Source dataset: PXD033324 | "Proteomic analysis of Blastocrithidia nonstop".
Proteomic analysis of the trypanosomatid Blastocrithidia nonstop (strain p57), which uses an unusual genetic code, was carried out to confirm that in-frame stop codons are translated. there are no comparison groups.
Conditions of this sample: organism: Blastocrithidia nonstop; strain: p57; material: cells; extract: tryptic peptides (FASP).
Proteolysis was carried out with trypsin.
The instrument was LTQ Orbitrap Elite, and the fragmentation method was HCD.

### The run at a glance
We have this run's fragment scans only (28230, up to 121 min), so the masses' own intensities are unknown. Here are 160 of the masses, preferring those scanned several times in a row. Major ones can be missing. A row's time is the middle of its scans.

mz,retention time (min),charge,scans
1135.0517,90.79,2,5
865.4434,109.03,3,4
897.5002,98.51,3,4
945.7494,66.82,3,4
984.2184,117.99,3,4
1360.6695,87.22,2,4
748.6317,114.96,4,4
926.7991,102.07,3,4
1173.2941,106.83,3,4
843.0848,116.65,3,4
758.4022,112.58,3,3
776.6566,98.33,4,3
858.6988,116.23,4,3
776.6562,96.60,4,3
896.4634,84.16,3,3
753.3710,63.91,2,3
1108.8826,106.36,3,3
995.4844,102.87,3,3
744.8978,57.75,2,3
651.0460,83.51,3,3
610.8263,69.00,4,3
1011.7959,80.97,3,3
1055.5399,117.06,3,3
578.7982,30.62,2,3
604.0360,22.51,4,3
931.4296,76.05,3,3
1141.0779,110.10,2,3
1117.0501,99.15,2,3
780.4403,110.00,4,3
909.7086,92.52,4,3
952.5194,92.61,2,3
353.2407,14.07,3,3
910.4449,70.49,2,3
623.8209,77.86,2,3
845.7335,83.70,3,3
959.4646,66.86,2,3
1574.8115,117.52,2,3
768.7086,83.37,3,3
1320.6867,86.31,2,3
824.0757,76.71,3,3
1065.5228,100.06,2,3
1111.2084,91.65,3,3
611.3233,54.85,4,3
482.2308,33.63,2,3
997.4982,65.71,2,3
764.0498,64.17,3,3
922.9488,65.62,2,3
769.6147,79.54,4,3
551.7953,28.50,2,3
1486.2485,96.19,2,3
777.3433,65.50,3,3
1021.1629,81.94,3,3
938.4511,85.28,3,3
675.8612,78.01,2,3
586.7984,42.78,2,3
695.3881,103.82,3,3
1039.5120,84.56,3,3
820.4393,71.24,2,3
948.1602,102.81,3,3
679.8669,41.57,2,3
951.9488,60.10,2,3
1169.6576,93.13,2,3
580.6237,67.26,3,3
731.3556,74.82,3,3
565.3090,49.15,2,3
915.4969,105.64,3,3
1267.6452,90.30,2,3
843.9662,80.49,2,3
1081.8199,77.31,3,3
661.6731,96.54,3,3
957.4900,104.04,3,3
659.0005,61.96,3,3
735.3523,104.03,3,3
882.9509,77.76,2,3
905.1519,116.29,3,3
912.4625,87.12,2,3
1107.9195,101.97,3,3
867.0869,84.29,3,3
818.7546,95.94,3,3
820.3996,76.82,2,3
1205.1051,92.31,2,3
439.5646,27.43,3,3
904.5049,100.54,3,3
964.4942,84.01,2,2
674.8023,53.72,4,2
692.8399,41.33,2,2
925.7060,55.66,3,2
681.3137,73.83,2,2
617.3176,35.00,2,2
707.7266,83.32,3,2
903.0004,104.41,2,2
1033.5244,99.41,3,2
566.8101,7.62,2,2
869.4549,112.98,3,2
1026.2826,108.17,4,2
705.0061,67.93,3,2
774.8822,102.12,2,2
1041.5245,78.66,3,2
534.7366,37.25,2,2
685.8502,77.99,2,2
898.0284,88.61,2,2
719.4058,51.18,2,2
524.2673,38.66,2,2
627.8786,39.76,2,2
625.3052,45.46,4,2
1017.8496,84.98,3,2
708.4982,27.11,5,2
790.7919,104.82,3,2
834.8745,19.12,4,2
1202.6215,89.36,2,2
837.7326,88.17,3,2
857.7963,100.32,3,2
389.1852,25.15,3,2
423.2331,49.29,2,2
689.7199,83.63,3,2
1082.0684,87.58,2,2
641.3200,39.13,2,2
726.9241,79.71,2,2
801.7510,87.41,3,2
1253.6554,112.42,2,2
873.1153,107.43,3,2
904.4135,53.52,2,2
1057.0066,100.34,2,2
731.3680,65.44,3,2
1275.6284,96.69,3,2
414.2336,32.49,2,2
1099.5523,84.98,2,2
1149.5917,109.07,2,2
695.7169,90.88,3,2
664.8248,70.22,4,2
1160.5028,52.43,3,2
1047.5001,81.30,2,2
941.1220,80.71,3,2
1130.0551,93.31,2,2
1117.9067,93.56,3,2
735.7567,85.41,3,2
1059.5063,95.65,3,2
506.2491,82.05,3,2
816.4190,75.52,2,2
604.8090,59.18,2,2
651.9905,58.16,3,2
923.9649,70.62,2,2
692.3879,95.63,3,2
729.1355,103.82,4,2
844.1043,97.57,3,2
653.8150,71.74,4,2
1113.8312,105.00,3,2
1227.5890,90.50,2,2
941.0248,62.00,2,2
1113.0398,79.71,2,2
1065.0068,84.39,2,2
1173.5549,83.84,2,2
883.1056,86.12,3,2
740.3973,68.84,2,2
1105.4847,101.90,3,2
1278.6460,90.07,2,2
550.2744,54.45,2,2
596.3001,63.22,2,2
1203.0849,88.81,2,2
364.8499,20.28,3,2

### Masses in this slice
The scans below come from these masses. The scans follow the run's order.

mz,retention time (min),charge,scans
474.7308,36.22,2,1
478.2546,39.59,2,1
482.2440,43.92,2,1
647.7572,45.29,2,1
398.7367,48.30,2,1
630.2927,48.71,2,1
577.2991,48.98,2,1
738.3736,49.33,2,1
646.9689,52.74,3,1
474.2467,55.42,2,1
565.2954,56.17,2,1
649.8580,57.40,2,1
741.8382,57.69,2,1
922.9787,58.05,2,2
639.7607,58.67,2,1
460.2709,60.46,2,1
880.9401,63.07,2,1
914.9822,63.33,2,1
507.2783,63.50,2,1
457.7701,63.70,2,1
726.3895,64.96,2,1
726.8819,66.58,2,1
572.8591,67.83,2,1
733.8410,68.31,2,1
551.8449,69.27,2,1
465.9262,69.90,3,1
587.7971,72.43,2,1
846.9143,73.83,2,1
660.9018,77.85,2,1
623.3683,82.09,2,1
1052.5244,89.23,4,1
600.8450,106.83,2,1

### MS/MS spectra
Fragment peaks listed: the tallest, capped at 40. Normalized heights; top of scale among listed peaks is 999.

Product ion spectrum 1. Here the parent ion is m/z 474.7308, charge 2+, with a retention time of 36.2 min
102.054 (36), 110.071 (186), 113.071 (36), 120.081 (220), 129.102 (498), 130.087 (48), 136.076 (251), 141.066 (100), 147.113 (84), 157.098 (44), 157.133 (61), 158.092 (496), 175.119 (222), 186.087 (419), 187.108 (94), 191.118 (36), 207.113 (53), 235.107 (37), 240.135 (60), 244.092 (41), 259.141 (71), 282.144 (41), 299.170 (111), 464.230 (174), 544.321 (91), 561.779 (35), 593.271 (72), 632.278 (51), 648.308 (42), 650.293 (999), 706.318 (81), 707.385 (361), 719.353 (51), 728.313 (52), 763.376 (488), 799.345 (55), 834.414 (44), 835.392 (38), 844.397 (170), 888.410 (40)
Ranked matches:
#1 NAIGEGMTR, very high
What each peak is: 175.119: y1; 464.230: y4; 593.271: y5; 650.293: y6; 763.376: y7; 834.414: y8; 186.087: b2; 299.170: b3; 259.141: y2-17; 632.278: y6-18; 282.144: b3-17; 158.092: a2; 244.092: int(GEG); 102.054: immonium E

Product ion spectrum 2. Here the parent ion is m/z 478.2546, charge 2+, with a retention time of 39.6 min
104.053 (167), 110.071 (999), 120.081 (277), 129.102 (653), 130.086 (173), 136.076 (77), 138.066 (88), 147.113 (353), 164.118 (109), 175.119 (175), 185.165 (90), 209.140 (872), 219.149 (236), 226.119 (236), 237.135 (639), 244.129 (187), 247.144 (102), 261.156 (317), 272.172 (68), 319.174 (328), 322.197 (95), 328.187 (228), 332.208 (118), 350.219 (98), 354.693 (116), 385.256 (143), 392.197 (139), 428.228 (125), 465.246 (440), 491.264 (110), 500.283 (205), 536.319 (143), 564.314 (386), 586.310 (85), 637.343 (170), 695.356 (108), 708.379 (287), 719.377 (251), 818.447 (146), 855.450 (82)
Ranked matches:
#1 HVDIMVNK, moderate
#2 HVIDMVNK, very low
These differ by one swap of neighbours.
What each peak is (top candidate): 147.113: y1; 261.156: y2; 491.264: y4; 719.377: y6; 818.447: y7; 237.135: b2; 465.246: b4; 695.356: b6; 129.102: y1-18; 130.086: y1-17; 244.129: y2-17; 209.140: a2; 328.187: int(VDI); 104.053: immonium M; 110.071: immonium H

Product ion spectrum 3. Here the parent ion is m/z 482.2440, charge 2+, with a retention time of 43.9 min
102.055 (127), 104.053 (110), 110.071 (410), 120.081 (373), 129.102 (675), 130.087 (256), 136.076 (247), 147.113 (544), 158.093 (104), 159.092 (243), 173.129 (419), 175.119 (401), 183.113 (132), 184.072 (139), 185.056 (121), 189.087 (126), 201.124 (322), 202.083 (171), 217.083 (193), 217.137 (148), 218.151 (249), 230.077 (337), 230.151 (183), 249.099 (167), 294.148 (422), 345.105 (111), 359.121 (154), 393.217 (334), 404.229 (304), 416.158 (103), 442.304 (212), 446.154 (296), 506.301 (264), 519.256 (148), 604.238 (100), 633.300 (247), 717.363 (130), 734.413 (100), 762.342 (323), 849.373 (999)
Ranked matches:
#1 NDDIIVM[Oxidation]K, very high
What each peak is: 147.113: y1; 294.148: y2; 393.217: y3; 506.301: y4; 734.413: y6; 230.077: b2; 345.105: b3; 129.102: y1-18; 130.087: y1-17; 230.151: y2-64; 442.304: y4-64; 202.083: a2; 104.053: immonium M

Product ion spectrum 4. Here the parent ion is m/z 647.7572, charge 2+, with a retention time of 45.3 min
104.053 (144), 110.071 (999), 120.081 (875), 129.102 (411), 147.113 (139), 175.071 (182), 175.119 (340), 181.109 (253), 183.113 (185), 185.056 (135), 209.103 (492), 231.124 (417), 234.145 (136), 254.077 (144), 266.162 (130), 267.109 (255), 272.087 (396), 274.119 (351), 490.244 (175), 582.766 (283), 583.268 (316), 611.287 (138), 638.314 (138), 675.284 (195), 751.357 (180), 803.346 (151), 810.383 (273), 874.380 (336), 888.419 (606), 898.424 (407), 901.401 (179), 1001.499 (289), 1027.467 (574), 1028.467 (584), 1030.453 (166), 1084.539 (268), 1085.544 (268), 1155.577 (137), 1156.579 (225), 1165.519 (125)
Ranked matches:
#1 DSSMAQYM[Oxidation]MSK, low
#2 DSSMAQYMM[Oxidation]SK, low
Too few site-determining ions to place the modification firmly.
What each peak is (top candidate): 147.113: y1; 234.145: y2; 675.284: y5; 803.346: y6; 874.380: y7; 129.102: y1-18; 611.287: y5-64; 810.383: y7-64; 185.056: b2-18; 272.087: b3-18; 175.071: a2; 104.053: immonium M

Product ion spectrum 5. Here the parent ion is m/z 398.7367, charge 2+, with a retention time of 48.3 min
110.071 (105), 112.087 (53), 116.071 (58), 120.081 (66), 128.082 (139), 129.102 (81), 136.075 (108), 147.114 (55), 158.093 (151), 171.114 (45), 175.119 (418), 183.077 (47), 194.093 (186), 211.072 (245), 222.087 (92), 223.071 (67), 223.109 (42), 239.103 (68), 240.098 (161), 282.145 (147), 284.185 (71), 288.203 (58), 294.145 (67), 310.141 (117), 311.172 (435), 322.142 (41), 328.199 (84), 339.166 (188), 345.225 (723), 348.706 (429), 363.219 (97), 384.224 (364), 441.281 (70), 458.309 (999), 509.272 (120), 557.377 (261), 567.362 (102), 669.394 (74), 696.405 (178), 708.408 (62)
Ranked matches:
#1 [Gln->pyro-Glu]-QQVLGIR, very high
What each peak is: 175.119: y1; 288.203: y2; 345.225: y3; 458.309: y4; 557.377: y5; 240.098: b2; 339.166: b3; 509.272: b5; 158.093: y1-17; 328.199: y3-17; 441.281: y4-17; 222.087: b2-18; 223.071: b2-17; 322.142: b3-17; 311.172: a3; 171.114: int(LG); 112.087: immonium R-17

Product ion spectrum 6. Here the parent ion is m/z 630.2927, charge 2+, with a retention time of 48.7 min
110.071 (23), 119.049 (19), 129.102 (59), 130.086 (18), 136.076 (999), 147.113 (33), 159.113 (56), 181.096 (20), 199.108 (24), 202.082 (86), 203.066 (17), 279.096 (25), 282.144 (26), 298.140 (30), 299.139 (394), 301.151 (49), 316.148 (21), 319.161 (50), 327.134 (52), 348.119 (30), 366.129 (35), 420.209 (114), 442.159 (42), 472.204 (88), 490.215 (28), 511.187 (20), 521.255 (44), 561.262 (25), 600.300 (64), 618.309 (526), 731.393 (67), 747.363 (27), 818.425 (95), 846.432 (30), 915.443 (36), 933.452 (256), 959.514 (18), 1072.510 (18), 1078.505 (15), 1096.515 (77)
Ranked matches:
#1 YYDSLPTTGDK, very high
What each peak is: 147.113: y1; 319.161: y3; 420.209: y4; 521.255: y5; 618.309: y6; 731.393: y7; 818.425: y8; 933.452: y9; 1096.515: y10; 327.134: b2; 442.159: b3; 129.102: y1-18; 130.086: y1-17; 301.151: y3-18; 600.300: y6-18; 915.443: y9-18; 1078.505: y10-18; 511.187: b4-18; 299.139: a2; 181.096: int(PT-18); 199.108: int(PT); 203.066: int(DS); 279.096: int(YD); 298.140: int(DSL-18); 316.148: int(DSL); 348.119: int(YDS-18); 366.129: int(YDS); 472.204: int(PTTGD); 136.076: immonium Y

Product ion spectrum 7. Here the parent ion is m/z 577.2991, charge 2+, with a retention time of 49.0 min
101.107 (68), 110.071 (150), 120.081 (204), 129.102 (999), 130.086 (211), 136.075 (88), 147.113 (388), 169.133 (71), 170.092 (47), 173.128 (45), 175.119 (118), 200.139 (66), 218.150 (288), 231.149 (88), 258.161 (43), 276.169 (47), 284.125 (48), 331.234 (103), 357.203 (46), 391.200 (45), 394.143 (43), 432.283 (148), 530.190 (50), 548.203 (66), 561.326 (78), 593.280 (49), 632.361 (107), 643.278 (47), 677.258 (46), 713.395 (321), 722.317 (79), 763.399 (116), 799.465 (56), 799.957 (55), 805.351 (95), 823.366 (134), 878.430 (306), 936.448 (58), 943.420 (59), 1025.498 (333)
Ranked matches:
#1 KFDMAETLAK, very high
What each peak is: 147.113: y1; 218.150: y2; 331.234: y3; 432.283: y4; 561.326: y5; 632.361: y6; 763.399: y7; 878.430: y8; 1025.498: y9; 276.169: b2; 391.200: b3; 593.280: b5; 722.317: b6; 823.366: b7; 936.448: b8; 129.102: y1-18; 130.086: y1-17; 200.139: y2-18; 258.161: b2-18; 805.351: b7-18; 101.107: a1; 394.143: int(FDM); 120.081: immonium F

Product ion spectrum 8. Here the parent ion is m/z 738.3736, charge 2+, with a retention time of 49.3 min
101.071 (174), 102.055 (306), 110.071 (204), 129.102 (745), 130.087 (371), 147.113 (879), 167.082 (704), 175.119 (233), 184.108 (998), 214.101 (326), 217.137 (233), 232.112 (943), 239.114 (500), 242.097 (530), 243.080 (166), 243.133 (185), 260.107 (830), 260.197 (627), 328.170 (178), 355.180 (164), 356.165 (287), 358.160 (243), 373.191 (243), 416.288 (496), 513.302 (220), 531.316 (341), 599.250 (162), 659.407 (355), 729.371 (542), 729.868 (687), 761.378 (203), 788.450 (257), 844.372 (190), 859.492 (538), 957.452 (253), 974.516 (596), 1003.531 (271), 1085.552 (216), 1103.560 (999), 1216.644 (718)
Ranked matches: no confident match

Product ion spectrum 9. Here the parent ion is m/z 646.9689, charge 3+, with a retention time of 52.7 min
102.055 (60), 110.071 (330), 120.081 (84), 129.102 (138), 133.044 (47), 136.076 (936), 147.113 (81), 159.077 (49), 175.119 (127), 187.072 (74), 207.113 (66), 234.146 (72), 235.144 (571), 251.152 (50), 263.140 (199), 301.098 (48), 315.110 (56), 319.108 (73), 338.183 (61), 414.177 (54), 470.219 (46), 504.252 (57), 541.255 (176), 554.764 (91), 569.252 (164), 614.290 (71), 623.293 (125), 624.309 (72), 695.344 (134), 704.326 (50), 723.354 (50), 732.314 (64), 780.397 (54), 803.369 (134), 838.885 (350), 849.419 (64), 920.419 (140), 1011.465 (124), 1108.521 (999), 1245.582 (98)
Ranked matches:
#1 VYAC[Carbamidomethyl]SLHPGC[Carbamidomethyl]VATNFSR, very high
What each peak is: 175.119: y1; 624.309: y5; 695.344: y6; 1011.465: y9; 1108.521: y10; 554.764: y10^2; 1245.582: y11; 623.293: y11^2; 723.354: y13^2; 803.369: y14^2; 838.885: y15^2; 920.419: y16^2; 263.140: b2; 614.290: y11-18^2; 235.144: a2; 251.152: int(LH); 301.098: int(AC[Carbamidomethyl]S-18); 315.110: int(PGC[Carbamidomethyl]); 319.108: int(AC[Carbamidomethyl]S); 338.183: int(SLH); 110.071: immonium H; 120.081: immonium F; 133.044: immonium C(cam); 136.076: immonium Y

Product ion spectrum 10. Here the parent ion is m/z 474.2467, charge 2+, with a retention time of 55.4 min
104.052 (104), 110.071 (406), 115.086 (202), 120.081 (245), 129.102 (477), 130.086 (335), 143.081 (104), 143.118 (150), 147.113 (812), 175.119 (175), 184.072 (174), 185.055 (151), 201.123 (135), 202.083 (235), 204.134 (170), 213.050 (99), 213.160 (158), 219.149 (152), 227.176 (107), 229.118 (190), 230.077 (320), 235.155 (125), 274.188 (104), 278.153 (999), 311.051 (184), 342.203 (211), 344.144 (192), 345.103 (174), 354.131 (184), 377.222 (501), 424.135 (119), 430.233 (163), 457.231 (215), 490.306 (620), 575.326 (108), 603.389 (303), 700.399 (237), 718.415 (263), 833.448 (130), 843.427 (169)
Relative to scan 3, the neutral mass is about 15.99 Da lighter. The peaks in common include that scan's b2, b3 and y1. Shifted by that mass: that scan's y2 to 278.153, y3 to 377.222, y4 to 490.306, y6 to 718.415.
Ranked matches:
#1 NDDIIVMK, very high
What each peak is: 147.113: y1; 278.153: y2; 377.222: y3; 490.306: y4; 603.389: y5; 718.415: y6; 833.448: y7; 230.077: b2; 345.103: b3; 129.102: y1-18; 130.086: y1-17; 213.050: b2-17; 202.083: a2; 201.123: int(DI-28); 213.160: int(IV); 227.176: int(II); 229.118: int(DI); 342.203: int(DII); 344.144: int(DDI); 457.231: int(DDII); 104.052: immonium M

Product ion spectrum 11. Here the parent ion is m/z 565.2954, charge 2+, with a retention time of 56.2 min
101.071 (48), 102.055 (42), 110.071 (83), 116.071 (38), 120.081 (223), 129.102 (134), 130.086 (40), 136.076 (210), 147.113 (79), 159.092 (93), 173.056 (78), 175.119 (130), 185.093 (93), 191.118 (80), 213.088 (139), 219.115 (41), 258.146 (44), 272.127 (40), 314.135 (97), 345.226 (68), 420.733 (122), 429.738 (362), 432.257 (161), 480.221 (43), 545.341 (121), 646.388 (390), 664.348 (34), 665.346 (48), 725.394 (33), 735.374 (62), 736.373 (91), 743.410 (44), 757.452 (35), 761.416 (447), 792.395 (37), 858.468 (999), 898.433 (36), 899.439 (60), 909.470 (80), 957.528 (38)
Ranked matches:
#1 GDVPDTLSGIR, very high
What each peak is: 175.119: y1; 345.226: y3; 432.257: y4; 545.341: y5; 646.388: y6; 761.416: y7; 858.468: y8; 429.738: y8^2; 173.056: b2; 272.127: b3; 743.410: y7-18; 420.733: y8-18^2; 185.093: int(PD-28); 213.088: int(PD); 258.146: int(LSG); 314.135: int(PDT)

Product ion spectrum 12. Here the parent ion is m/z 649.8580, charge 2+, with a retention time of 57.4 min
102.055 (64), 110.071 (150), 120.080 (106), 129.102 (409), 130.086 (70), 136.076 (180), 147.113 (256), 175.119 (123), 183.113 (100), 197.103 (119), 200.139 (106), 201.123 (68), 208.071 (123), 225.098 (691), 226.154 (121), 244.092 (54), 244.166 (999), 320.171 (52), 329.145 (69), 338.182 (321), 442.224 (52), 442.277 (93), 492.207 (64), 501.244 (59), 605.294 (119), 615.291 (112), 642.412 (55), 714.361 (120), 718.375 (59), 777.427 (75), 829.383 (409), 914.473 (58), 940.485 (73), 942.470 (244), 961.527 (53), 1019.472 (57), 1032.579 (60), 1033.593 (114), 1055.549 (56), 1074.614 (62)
Ranked matches:
#1 SHLYNVDLIPK, very high
What each peak is: 147.113: y1; 244.166: y2; 961.527: y8; 1074.614: y9; 225.098: b2; 338.182: b3; 501.244: b4; 615.291: b5; 714.361: b6; 829.383: b7; 942.470: b8; 1055.549: b9; 129.102: y1-18; 130.086: y1-17; 226.154: y2-18; 320.171: b3-18; 197.103: a2; 914.473: a8; 329.145: int(NVD); 492.207: int(YNVD); 110.071: immonium H; 136.076: immonium Y

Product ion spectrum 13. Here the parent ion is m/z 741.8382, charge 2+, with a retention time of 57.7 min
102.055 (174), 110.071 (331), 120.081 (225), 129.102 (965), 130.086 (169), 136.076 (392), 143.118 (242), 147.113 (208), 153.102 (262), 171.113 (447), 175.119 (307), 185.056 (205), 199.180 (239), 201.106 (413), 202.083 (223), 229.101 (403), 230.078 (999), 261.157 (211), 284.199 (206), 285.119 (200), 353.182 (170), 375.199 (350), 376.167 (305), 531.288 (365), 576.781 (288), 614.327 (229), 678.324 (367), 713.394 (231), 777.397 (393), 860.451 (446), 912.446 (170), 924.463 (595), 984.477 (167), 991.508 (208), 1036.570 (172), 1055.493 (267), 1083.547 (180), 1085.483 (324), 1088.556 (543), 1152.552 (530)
Ranked matches:
#1 DNTPMFVM[Oxidation]GVNNK, very high
What each peak is: 147.113: y1; 261.157: y2; 375.199: y3; 531.288: y5; 678.324: y6; 777.397: y7; 924.463: y8; 1055.493: y9; 1152.552: y10; 576.781: y10^2; 230.078: b2; 129.102: y1-18; 130.086: y1-17; 614.327: y6-64; 713.394: y7-64; 991.508: y9-64; 1088.556: y10-64; 202.083: a2; 376.167: int(PMF); 120.081: immonium F

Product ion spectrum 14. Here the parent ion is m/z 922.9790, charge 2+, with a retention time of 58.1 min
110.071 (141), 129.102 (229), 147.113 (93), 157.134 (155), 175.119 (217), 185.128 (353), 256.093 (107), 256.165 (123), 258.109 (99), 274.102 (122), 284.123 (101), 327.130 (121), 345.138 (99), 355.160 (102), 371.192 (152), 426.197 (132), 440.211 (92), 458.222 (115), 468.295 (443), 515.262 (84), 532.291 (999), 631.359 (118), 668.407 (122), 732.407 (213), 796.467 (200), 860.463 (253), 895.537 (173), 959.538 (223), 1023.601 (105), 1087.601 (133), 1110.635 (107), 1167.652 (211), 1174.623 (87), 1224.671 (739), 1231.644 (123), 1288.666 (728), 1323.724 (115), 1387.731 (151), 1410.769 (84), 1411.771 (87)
Ranked matches:
#1 LAADSVGGSQVQTVPM[Oxidation]IR, very high
What each peak is: 175.119: y1; 532.291: y4; 631.359: y5; 732.407: y6; 860.463: y7; 959.538: y8; 1087.601: y9; 1174.623: y10; 1231.644: y11; 1288.666: y12; 1387.731: y13; 185.128: b2; 256.165: b3; 371.192: b4; 458.222: b5; 468.295: y4-64; 515.262: y4-17; 668.407: y6-64; 796.467: y7-64; 895.537: y8-64; 1167.652: y11-64; 1224.671: y12-64; 1410.769: y14-64; 440.211: b5-18; 157.134: a2; 256.093: int(ADS-18); 258.109: int(AAD); 274.102: int(ADS); 345.138: int(AADS); 1411.771: y14-64 isotope

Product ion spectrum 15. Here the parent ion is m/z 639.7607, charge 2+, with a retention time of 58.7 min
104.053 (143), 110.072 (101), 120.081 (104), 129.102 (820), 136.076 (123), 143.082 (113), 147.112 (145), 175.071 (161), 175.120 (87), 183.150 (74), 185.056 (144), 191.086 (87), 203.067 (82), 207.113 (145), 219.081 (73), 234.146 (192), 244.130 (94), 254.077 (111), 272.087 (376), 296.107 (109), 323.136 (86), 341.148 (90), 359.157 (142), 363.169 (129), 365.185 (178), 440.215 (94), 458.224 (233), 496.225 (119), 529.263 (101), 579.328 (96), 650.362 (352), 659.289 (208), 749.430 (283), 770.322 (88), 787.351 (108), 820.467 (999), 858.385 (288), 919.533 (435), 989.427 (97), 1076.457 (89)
Ranked matches:
#1 DSSMAQYMMSK, very high
What each peak is: 147.112: y1; 234.146: y2; 365.185: y3; 496.225: y4; 659.289: y5; 787.351: y6; 858.385: y7; 989.427: y8; 1076.457: y9; 203.067: b2; 129.102: y1-18; 770.322: y6-17; 185.056: b2-18; 272.087: b3-18; 175.071: a2; 363.169: int(AQY); 104.053: immonium M; 136.076: immonium Y

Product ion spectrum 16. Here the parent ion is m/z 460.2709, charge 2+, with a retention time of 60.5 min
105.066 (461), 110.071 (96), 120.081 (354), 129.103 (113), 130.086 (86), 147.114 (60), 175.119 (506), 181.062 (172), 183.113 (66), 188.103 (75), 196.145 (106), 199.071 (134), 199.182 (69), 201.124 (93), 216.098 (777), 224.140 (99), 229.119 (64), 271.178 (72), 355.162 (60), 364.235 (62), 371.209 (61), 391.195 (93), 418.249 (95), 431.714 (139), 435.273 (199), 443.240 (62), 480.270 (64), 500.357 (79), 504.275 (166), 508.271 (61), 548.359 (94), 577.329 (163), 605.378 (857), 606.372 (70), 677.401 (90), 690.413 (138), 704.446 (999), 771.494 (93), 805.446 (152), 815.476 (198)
Ranked matches:
#1 SQVGIFLR, high
What each peak is: 175.119: y1; 435.273: y3; 548.359: y4; 605.378: y5; 704.446: y6; 216.098: b2; 271.178: y2-17; 418.249: y3-17; 815.476: y7-17; 199.071: b2-17; 355.162: b4-17; 188.103: a2; 120.081: immonium F

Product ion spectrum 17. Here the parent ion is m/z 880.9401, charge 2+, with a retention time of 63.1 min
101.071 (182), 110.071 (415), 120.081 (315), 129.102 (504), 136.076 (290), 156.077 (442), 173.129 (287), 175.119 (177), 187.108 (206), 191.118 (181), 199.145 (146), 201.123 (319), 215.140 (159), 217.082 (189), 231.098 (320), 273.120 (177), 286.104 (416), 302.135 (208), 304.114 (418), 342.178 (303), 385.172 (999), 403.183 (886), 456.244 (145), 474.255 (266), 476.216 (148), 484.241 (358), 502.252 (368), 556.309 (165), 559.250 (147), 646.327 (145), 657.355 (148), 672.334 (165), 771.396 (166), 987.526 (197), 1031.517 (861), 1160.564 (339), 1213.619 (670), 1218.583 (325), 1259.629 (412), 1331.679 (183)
Ranked matches:
#1 VSDTVVEPYNTTLSVH, very high
What each peak is: 156.077: y1; 342.178: y3; 556.309: y5; 657.355: y6; 771.396: y7; 1031.517: y9; 1160.564: y10; 1259.629: y11; 187.108: b2; 302.135: b3; 403.183: b4; 502.252: b5; 385.172: b4-18; 484.241: b5-18; 474.255: a5; 173.129: int(TV-28); 199.145: int(VV); 201.123: int(TV); 215.140: int(TL); 217.082: int(DT); 286.104: int(SDT-18); 304.114: int(SDT); 476.216: int(PYNT); 110.071: immonium H; 136.076: immonium Y

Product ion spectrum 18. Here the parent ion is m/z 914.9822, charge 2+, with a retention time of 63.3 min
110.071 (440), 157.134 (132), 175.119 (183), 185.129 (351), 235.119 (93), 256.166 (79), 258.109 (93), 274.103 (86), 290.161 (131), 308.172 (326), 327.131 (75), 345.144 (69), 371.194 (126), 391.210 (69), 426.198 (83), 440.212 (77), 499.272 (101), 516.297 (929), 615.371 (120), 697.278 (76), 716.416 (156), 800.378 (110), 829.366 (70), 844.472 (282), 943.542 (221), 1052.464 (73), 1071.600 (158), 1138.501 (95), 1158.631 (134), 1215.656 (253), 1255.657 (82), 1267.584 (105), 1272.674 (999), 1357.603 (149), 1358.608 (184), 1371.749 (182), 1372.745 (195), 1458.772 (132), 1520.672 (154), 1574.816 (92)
Against scan 14, the neutral mass is about 15.99 Da lighter. Recurring here: scan 14's b2, b3, b4 and y1. Shifted by that mass: scan 14's y4 to 516.297, y5 to 615.371, y6 to 716.416, y7 to 844.472, y8 to 943.542.
Ranked matches:
#1 LAADSVGGSQVQTVPMIR, very high
What each peak is: 175.119: y1; 516.297: y4; 615.371: y5; 716.416: y6; 844.472: y7; 943.542: y8; 1071.600: y9; 1158.631: y10; 1215.656: y11; 1272.674: y12; 1371.749: y13; 1458.772: y14; 185.129: b2; 256.166: b3; 371.194: b4; 499.272: y4-17; 1255.657: y12-17; 440.212: b5-18; 157.134: a2; 258.109: int(AAD); 274.103: int(ADS); 345.144: int(AADS); 1372.745: y13 isotope

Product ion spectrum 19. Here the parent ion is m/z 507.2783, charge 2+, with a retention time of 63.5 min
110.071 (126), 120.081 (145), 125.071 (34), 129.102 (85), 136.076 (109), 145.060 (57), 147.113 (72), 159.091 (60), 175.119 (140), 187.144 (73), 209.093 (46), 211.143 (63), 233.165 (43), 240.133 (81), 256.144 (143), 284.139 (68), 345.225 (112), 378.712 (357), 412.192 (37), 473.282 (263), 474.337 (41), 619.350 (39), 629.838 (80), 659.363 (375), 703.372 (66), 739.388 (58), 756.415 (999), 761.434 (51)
Ranked matches:
#1 GSLPWQGLR, high
What each peak is: 175.119: y1; 345.225: y3; 473.282: y4; 659.363: y5; 756.415: y6; 378.712: y6^2; 145.060: b2; 739.388: y6-17; 240.133: b3-18; 211.143: int(LP); 256.144: int(PW-28); 284.139: int(PW); 159.091: immonium W

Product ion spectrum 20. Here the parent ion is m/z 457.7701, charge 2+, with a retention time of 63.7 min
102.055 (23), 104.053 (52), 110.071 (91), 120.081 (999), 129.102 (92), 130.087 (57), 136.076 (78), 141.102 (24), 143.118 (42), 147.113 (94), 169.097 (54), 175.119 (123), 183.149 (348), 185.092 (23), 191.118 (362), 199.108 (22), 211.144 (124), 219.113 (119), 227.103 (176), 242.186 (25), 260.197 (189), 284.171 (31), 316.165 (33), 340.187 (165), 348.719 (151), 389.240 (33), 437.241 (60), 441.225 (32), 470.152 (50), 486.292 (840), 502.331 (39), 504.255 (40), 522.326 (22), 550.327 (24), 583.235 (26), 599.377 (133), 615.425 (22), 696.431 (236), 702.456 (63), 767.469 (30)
Ranked matches:
#1 FAPIPEIK, very high
What each peak is: 147.113: y1; 260.197: y2; 389.240: y3; 486.292: y4; 599.377: y5; 696.431: y6; 348.719: y6^2; 767.469: y7; 219.113: b2; 316.165: b3; 129.102: y1-18; 130.087: y1-17; 242.186: y2-18; 191.118: a2; 141.102: int(AP-28); 169.097: int(AP); 183.149: int(PI-28); 199.108: int(PE-28); 211.144: int(PI); 227.103: int(PE); 340.187: int(IPE); 437.241: int(PIPE); 550.327: int(PIPEI); 102.055: immonium E; 120.081: immonium F

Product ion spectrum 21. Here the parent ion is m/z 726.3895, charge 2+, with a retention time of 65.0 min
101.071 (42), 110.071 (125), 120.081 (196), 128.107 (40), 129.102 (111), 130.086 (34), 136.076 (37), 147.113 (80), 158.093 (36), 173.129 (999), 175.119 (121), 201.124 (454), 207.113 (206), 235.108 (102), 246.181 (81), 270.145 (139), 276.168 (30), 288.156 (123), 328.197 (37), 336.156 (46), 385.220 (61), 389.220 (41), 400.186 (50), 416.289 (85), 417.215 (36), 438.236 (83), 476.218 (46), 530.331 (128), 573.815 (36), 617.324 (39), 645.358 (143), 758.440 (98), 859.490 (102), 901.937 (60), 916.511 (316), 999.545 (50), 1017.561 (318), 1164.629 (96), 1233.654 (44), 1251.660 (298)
Ranked matches:
#1 TVSFTGTIDNGIVK, very high
What each peak is: 147.113: y1; 246.181: y2; 416.289: y4; 530.331: y5; 645.358: y6; 758.440: y7; 859.490: y8; 916.511: y9; 1017.561: y10; 1164.629: y11; 1251.660: y12; 201.124: b2; 288.156: b3; 129.102: y1-18; 130.086: y1-17; 999.545: y10-18; 573.815: y11-18^2; 1233.654: y12-18; 617.324: y12-18^2; 270.145: b3-18; 417.215: b4-18; 173.129: a2; 207.113: int(SF-28); 235.108: int(SF); 336.156: int(SFT); 400.186: int(IDNG); 120.081: immonium F

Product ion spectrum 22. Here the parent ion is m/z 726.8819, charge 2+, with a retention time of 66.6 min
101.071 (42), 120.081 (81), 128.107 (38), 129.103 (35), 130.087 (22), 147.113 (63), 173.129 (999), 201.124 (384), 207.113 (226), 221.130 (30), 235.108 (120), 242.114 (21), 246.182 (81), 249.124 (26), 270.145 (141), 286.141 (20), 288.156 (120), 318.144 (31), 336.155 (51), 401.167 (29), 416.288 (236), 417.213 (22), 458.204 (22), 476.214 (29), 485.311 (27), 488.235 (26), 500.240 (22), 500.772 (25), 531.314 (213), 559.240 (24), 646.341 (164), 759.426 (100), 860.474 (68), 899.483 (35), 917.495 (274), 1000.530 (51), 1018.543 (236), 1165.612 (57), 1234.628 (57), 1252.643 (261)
Relative to scan 21, the neutral mass is about 0.98 Da heavier. Recurring here: that scan's b2, b3, y1, y2 and y4. Shifted by that mass: scan 21's y5 to 531.314, y6 to 646.341, y7 to 759.426, y8 to 860.474, y9 to 917.495.
Ranked matches:
#1 TVSFTGTIDN[Deamidated]GIVK, very high
What each peak is: 147.113: y1; 246.182: y2; 416.288: y4; 531.314: y5; 646.341: y6; 759.426: y7; 860.474: y8; 917.495: y9; 1018.543: y10; 1165.612: y11; 1252.643: y12; 201.124: b2; 288.156: b3; 129.103: y1-18; 130.087: y1-17; 899.483: y9-18; 1000.530: y10-18; 500.772: y10-18^2; 1234.628: y12-18; 270.145: b3-18; 417.213: b4-18; 173.129: a2; 207.113: int(SF-28); 221.130: int(FT-28); 235.108: int(SF); 249.124: int(FT); 286.141: int(N[Deamidated]GI); 318.144: int(SFT-18); 336.155: int(SFT); 401.167: int(IDN[Deamidated]G); 120.081: immonium F

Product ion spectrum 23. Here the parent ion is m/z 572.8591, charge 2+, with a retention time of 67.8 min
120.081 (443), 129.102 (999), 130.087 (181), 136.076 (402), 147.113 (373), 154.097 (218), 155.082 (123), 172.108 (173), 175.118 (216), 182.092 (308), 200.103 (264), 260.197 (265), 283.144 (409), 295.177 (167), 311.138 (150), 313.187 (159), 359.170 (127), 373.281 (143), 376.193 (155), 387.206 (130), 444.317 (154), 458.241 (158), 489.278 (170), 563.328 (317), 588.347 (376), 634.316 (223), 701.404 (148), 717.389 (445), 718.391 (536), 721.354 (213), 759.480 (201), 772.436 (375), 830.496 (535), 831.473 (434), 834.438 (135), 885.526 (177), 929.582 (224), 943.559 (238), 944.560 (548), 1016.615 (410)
Ranked matches:
#1 KSVAAMLALLK, very high
What each peak is: 147.113: y1; 260.197: y2; 373.281: y3; 444.317: y4; 759.480: y7; 929.582: y9; 1016.615: y10; 701.404: b7; 772.436: b8; 885.526: b9; 129.102: y1-18; 130.087: y1-17; 387.206: int(AAML)

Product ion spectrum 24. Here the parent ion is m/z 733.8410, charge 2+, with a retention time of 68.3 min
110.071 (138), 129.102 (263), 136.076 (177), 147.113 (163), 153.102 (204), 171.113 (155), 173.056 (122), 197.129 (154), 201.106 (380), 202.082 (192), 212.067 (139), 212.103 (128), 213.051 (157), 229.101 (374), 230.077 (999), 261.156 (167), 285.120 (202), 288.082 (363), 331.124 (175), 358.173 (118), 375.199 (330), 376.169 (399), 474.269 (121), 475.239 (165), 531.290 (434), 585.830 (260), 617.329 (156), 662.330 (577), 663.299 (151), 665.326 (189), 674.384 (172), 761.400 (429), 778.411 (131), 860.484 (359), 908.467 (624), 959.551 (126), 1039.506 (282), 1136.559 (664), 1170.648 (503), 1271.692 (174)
Compared with scan 13, the neutral mass is about 15.99 Da lighter. Shared peaks include that scan's b2, y1, y2, y3 and y5. Shifted by that mass: scan 13's y6 to 662.330, y7 to 761.400, y8 to 908.467, y9 to 1039.506, y10 to 1136.559.
Ranked matches:
#1 DNTPMFVMGVNNK, very high
What each peak is: 147.113: y1; 261.156: y2; 375.199: y3; 474.269: y4; 531.290: y5; 662.330: y6; 761.400: y7; 908.467: y8; 1039.506: y9; 1136.559: y10; 230.077: b2; 331.124: b3; 129.102: y1-18; 358.173: y3-17; 212.067: b2-18; 213.051: b2-17; 202.082: a2; 201.106: int(PM-28); 229.101: int(PM); 376.169: int(PMF); 475.239: int(PMFV); 663.299: int(PMFVMG)
Likely also present: VPTPNVSVVDLTAR/2 at m/z 734.41, with 197.129: b2; 674.384: y6; 860.484: y8; 959.551: y9; 1170.648: y11; 1271.692: y12

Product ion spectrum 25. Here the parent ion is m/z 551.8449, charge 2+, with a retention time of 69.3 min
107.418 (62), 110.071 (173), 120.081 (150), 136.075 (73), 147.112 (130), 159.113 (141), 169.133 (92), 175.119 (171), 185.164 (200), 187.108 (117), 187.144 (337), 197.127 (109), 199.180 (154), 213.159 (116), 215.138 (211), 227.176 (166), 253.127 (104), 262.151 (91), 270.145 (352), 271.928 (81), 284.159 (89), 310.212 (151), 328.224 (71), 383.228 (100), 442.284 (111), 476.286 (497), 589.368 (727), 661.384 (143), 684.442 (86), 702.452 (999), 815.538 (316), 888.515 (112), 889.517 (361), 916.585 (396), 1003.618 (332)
Ranked matches:
#1 VSTILITLSR, very high
What each peak is: 175.119: y1; 262.151: y2; 476.286: y4; 589.368: y5; 702.452: y6; 815.538: y7; 916.585: y8; 1003.618: y9; 187.108: b2; 684.442: y6-18; 270.145: b3-18; 383.228: b4-18; 159.113: a2; 187.144: int(TI-28); 197.127: int(TI-18); 199.180: int(IL-28); 215.138: int(TI); 227.176: int(IL); 310.212: int(TIL-18); 328.224: int(TIL)

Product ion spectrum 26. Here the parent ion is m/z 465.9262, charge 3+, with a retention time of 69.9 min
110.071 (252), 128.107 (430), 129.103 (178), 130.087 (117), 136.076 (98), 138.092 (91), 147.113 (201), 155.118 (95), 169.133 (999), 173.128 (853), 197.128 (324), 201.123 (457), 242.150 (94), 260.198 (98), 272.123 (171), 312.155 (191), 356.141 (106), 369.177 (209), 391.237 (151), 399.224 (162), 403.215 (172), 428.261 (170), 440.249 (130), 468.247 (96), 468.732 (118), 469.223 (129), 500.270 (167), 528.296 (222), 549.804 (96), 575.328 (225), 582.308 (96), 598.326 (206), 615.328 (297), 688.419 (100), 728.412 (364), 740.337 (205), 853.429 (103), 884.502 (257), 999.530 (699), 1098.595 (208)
Ranked matches:
#1 VTPVDGVLSHMLK, very high
What each peak is: 147.113: y1; 260.198: y2; 391.237: y3; 528.296: y4; 615.328: y5; 728.412: y6; 884.502: y8; 999.530: y9; 500.270: y9^2; 1098.595: y10; 549.804: y10^2; 598.326: y11^2; 399.224: y11^3; 201.123: b2; 129.103: y1-18; 130.087: y1-17; 173.128: a2; 169.133: int(PV-28); 197.128: int(PV); 272.123: int(VDG); 312.155: int(PVD); 356.141: int(SHM); 369.177: int(PVDG); 468.247: int(PVDGV); 469.223: int(LSHM); 110.071: immonium H

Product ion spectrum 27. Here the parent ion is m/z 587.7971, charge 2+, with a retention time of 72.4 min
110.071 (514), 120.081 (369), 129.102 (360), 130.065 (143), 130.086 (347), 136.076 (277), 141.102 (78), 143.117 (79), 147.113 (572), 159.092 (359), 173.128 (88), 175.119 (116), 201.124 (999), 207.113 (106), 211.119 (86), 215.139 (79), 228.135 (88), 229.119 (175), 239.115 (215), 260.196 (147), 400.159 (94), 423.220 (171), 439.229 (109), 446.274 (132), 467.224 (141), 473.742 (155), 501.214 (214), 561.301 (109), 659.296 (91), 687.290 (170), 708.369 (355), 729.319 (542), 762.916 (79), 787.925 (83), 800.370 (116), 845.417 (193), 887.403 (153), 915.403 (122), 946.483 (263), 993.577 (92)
Ranked matches:
#1 DITHFDWLK, very high
What each peak is: 147.113: y1; 260.196: y2; 446.274: y3; 561.301: y4; 708.369: y5; 845.417: y6; 423.220: y6^2; 946.483: y7; 473.742: y7^2; 229.119: b2; 467.224: b4; 729.319: b6; 915.403: b7; 129.102: y1-18; 130.086: y1-17; 201.124: a2; 439.229: a4; 887.403: a7; 211.119: int(TH-28); 215.139: int(IT); 239.115: int(TH); 400.159: int(HFD); 110.071: immonium H; 120.081: immonium F; 159.092: immonium W

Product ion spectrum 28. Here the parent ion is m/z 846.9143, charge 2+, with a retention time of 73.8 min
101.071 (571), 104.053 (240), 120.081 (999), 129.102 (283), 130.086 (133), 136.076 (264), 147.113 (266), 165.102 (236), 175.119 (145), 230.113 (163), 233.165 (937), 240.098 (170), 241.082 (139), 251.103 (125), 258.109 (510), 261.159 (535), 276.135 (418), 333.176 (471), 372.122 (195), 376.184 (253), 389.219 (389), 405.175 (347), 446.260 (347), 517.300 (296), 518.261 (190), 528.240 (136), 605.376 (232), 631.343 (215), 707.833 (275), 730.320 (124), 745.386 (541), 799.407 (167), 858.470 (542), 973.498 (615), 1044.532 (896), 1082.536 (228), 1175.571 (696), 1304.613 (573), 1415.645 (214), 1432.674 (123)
Ranked matches:
#1 IFQEMADLNNALGEK, very high
What each peak is: 147.113: y1; 333.176: y3; 446.260: y4; 517.300: y5; 631.343: y6; 745.386: y7; 858.470: y8; 973.498: y9; 1044.532: y10; 1175.571: y11; 1304.613: y12; 1432.674: y13; 261.159: b2; 389.219: b3; 518.261: b4; 129.102: y1-18; 130.086: y1-17; 1415.645: y13-17; 707.833: y13-18^2; 233.165: a2; 230.113: int(QE-28); 240.098: int(QE-18); 258.109: int(QE); 276.135: int(FQ); 405.175: int(FQE); 101.071: immonium Q; 104.053: immonium M; 120.081: immonium F

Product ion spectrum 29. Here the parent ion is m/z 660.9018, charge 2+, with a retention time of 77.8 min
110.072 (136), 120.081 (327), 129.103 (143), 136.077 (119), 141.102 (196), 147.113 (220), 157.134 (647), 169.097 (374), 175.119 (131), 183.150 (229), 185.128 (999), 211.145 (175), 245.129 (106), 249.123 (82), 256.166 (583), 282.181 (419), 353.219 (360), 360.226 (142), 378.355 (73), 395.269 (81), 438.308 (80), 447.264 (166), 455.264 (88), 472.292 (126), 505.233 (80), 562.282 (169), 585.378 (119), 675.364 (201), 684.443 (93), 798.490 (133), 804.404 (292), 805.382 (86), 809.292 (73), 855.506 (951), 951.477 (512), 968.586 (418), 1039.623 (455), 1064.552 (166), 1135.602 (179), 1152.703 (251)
Ranked matches:
#1 APLAIGNVLPLSR, very high
What each peak is: 175.119: y1; 472.292: y4; 585.378: y5; 684.443: y6; 798.490: y7; 855.506: y8; 968.586: y9; 1039.623: y10; 1152.703: y11; 169.097: b2; 282.181: b3; 353.219: b4; 245.129: y2-17; 455.264: y4-17; 141.102: a2; 157.134: int(LA-28); 183.150: int(PL-28); 185.128: int(LA); 211.145: int(PL)

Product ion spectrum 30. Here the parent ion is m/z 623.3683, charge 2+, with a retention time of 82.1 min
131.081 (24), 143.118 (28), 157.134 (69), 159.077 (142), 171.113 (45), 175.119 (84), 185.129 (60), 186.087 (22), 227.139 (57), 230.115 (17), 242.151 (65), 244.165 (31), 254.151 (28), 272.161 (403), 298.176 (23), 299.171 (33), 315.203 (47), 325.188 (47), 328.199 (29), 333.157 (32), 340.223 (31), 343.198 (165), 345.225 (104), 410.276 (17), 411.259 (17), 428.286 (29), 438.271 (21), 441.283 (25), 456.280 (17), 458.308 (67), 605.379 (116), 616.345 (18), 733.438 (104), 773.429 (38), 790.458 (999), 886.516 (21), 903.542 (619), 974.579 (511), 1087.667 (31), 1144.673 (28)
Ranked matches:
#1 TGLALGQFIGIR, very high
What each peak is: 175.119: y1; 345.225: y3; 458.308: y4; 605.379: y5; 733.438: y6; 790.458: y7; 903.542: y8; 974.579: y9; 1087.667: y10; 159.077: b2; 272.161: b3; 343.198: b4; 456.280: b5; 328.199: y3-17; 441.283: y4-17; 773.429: y7-17; 886.516: y8-17; 254.151: b3-18; 325.188: b4-18; 438.271: b5-18; 131.081: a2; 244.165: a3; 315.203: a4; 428.286: a5; 143.118: int(GL-28); 157.134: int(LA-28); 171.113: int(GL); 185.129: int(LA); 186.087: int(GQ); 242.151: int(GLA); 299.171: int(LGQ); 333.157: int(GQF)

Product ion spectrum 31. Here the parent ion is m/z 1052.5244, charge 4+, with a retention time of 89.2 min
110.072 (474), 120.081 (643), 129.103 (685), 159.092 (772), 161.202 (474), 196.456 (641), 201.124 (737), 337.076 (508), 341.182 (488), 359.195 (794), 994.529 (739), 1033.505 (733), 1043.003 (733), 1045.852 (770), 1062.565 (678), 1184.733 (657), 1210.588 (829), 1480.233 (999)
Ranked matches: no peptide assigned

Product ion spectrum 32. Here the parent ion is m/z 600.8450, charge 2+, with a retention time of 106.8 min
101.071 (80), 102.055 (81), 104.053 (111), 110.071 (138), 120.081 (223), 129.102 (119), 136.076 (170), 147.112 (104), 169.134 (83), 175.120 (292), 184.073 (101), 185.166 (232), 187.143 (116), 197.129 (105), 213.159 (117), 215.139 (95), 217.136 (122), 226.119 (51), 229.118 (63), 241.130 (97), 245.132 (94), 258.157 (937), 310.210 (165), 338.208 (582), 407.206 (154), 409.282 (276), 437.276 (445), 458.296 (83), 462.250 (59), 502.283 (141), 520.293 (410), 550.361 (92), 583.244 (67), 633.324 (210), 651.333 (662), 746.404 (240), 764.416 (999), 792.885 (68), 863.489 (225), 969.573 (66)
Ranked matches:
#1 [Gln->pyro-Glu]-QLLVLMLMTR, very high
What each peak is: 175.120: y1; 407.206: y3; 520.293: y4; 651.333: y5; 764.416: y6; 863.489: y7; 338.208: b3; 437.276: b4; 550.361: b5; 258.157: y2-18; 502.283: y4-18; 633.324: y5-18; 746.404: y6-18; 197.129: a2; 310.210: a3; 409.282: a4; 185.166: int(LV-28); 213.159: int(LV); 217.136: int(LM-28); 245.132: int(LM); 101.071: immonium Q; 104.053: immonium M

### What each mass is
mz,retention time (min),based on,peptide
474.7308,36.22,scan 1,NAIGEGMTR
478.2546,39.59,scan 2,HVDIMVNK (uncertain)
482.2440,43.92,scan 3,NDDIIVM[Oxidation]K
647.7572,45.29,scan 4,DSSMAQYM[Oxidation]MSK (site uncertain)
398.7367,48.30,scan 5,[Gln->pyro-Glu]-QQVLGIR
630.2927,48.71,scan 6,YYDSLPTTGDK
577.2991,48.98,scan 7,KFDMAETLAK
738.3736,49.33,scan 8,unknown
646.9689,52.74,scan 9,VYAC[Carbamidomethyl]SLHPGC[Carbamidomethyl]VATNFSR
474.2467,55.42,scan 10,NDDIIVMK
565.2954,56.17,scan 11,GDVPDTLSGIR
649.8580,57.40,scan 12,SHLYNVDLIPK
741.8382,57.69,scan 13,DNTPMFVM[Oxidation]GVNNK
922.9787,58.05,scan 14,LAADSVGGSQVQTVPM[Oxidation]IR
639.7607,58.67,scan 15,DSSMAQYMMSK
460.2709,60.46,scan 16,SQVGIFLR
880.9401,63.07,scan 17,VSDTVVEPYNTTLSVH
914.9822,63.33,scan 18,LAADSVGGSQVQTVPMIR
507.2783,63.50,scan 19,GSLPWQGLR
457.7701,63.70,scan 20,FAPIPEIK
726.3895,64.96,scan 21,TVSFTGTIDNGIVK
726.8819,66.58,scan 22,TVSFTGTIDN[Deamidated]GIVK
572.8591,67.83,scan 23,KSVAAMLALLK
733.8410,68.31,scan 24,DNTPMFVMGVNNK
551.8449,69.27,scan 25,VSTILITLSR
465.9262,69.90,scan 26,VTPVDGVLSHMLK
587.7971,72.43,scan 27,DITHFDWLK
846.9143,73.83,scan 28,IFQEMADLNNALGEK
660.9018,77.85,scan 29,APLAIGNVLPLSR
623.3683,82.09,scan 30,TGLALGQFIGIR
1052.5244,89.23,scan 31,unknown
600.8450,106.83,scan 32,[Gln->pyro-Glu]-QLLVLMLMTR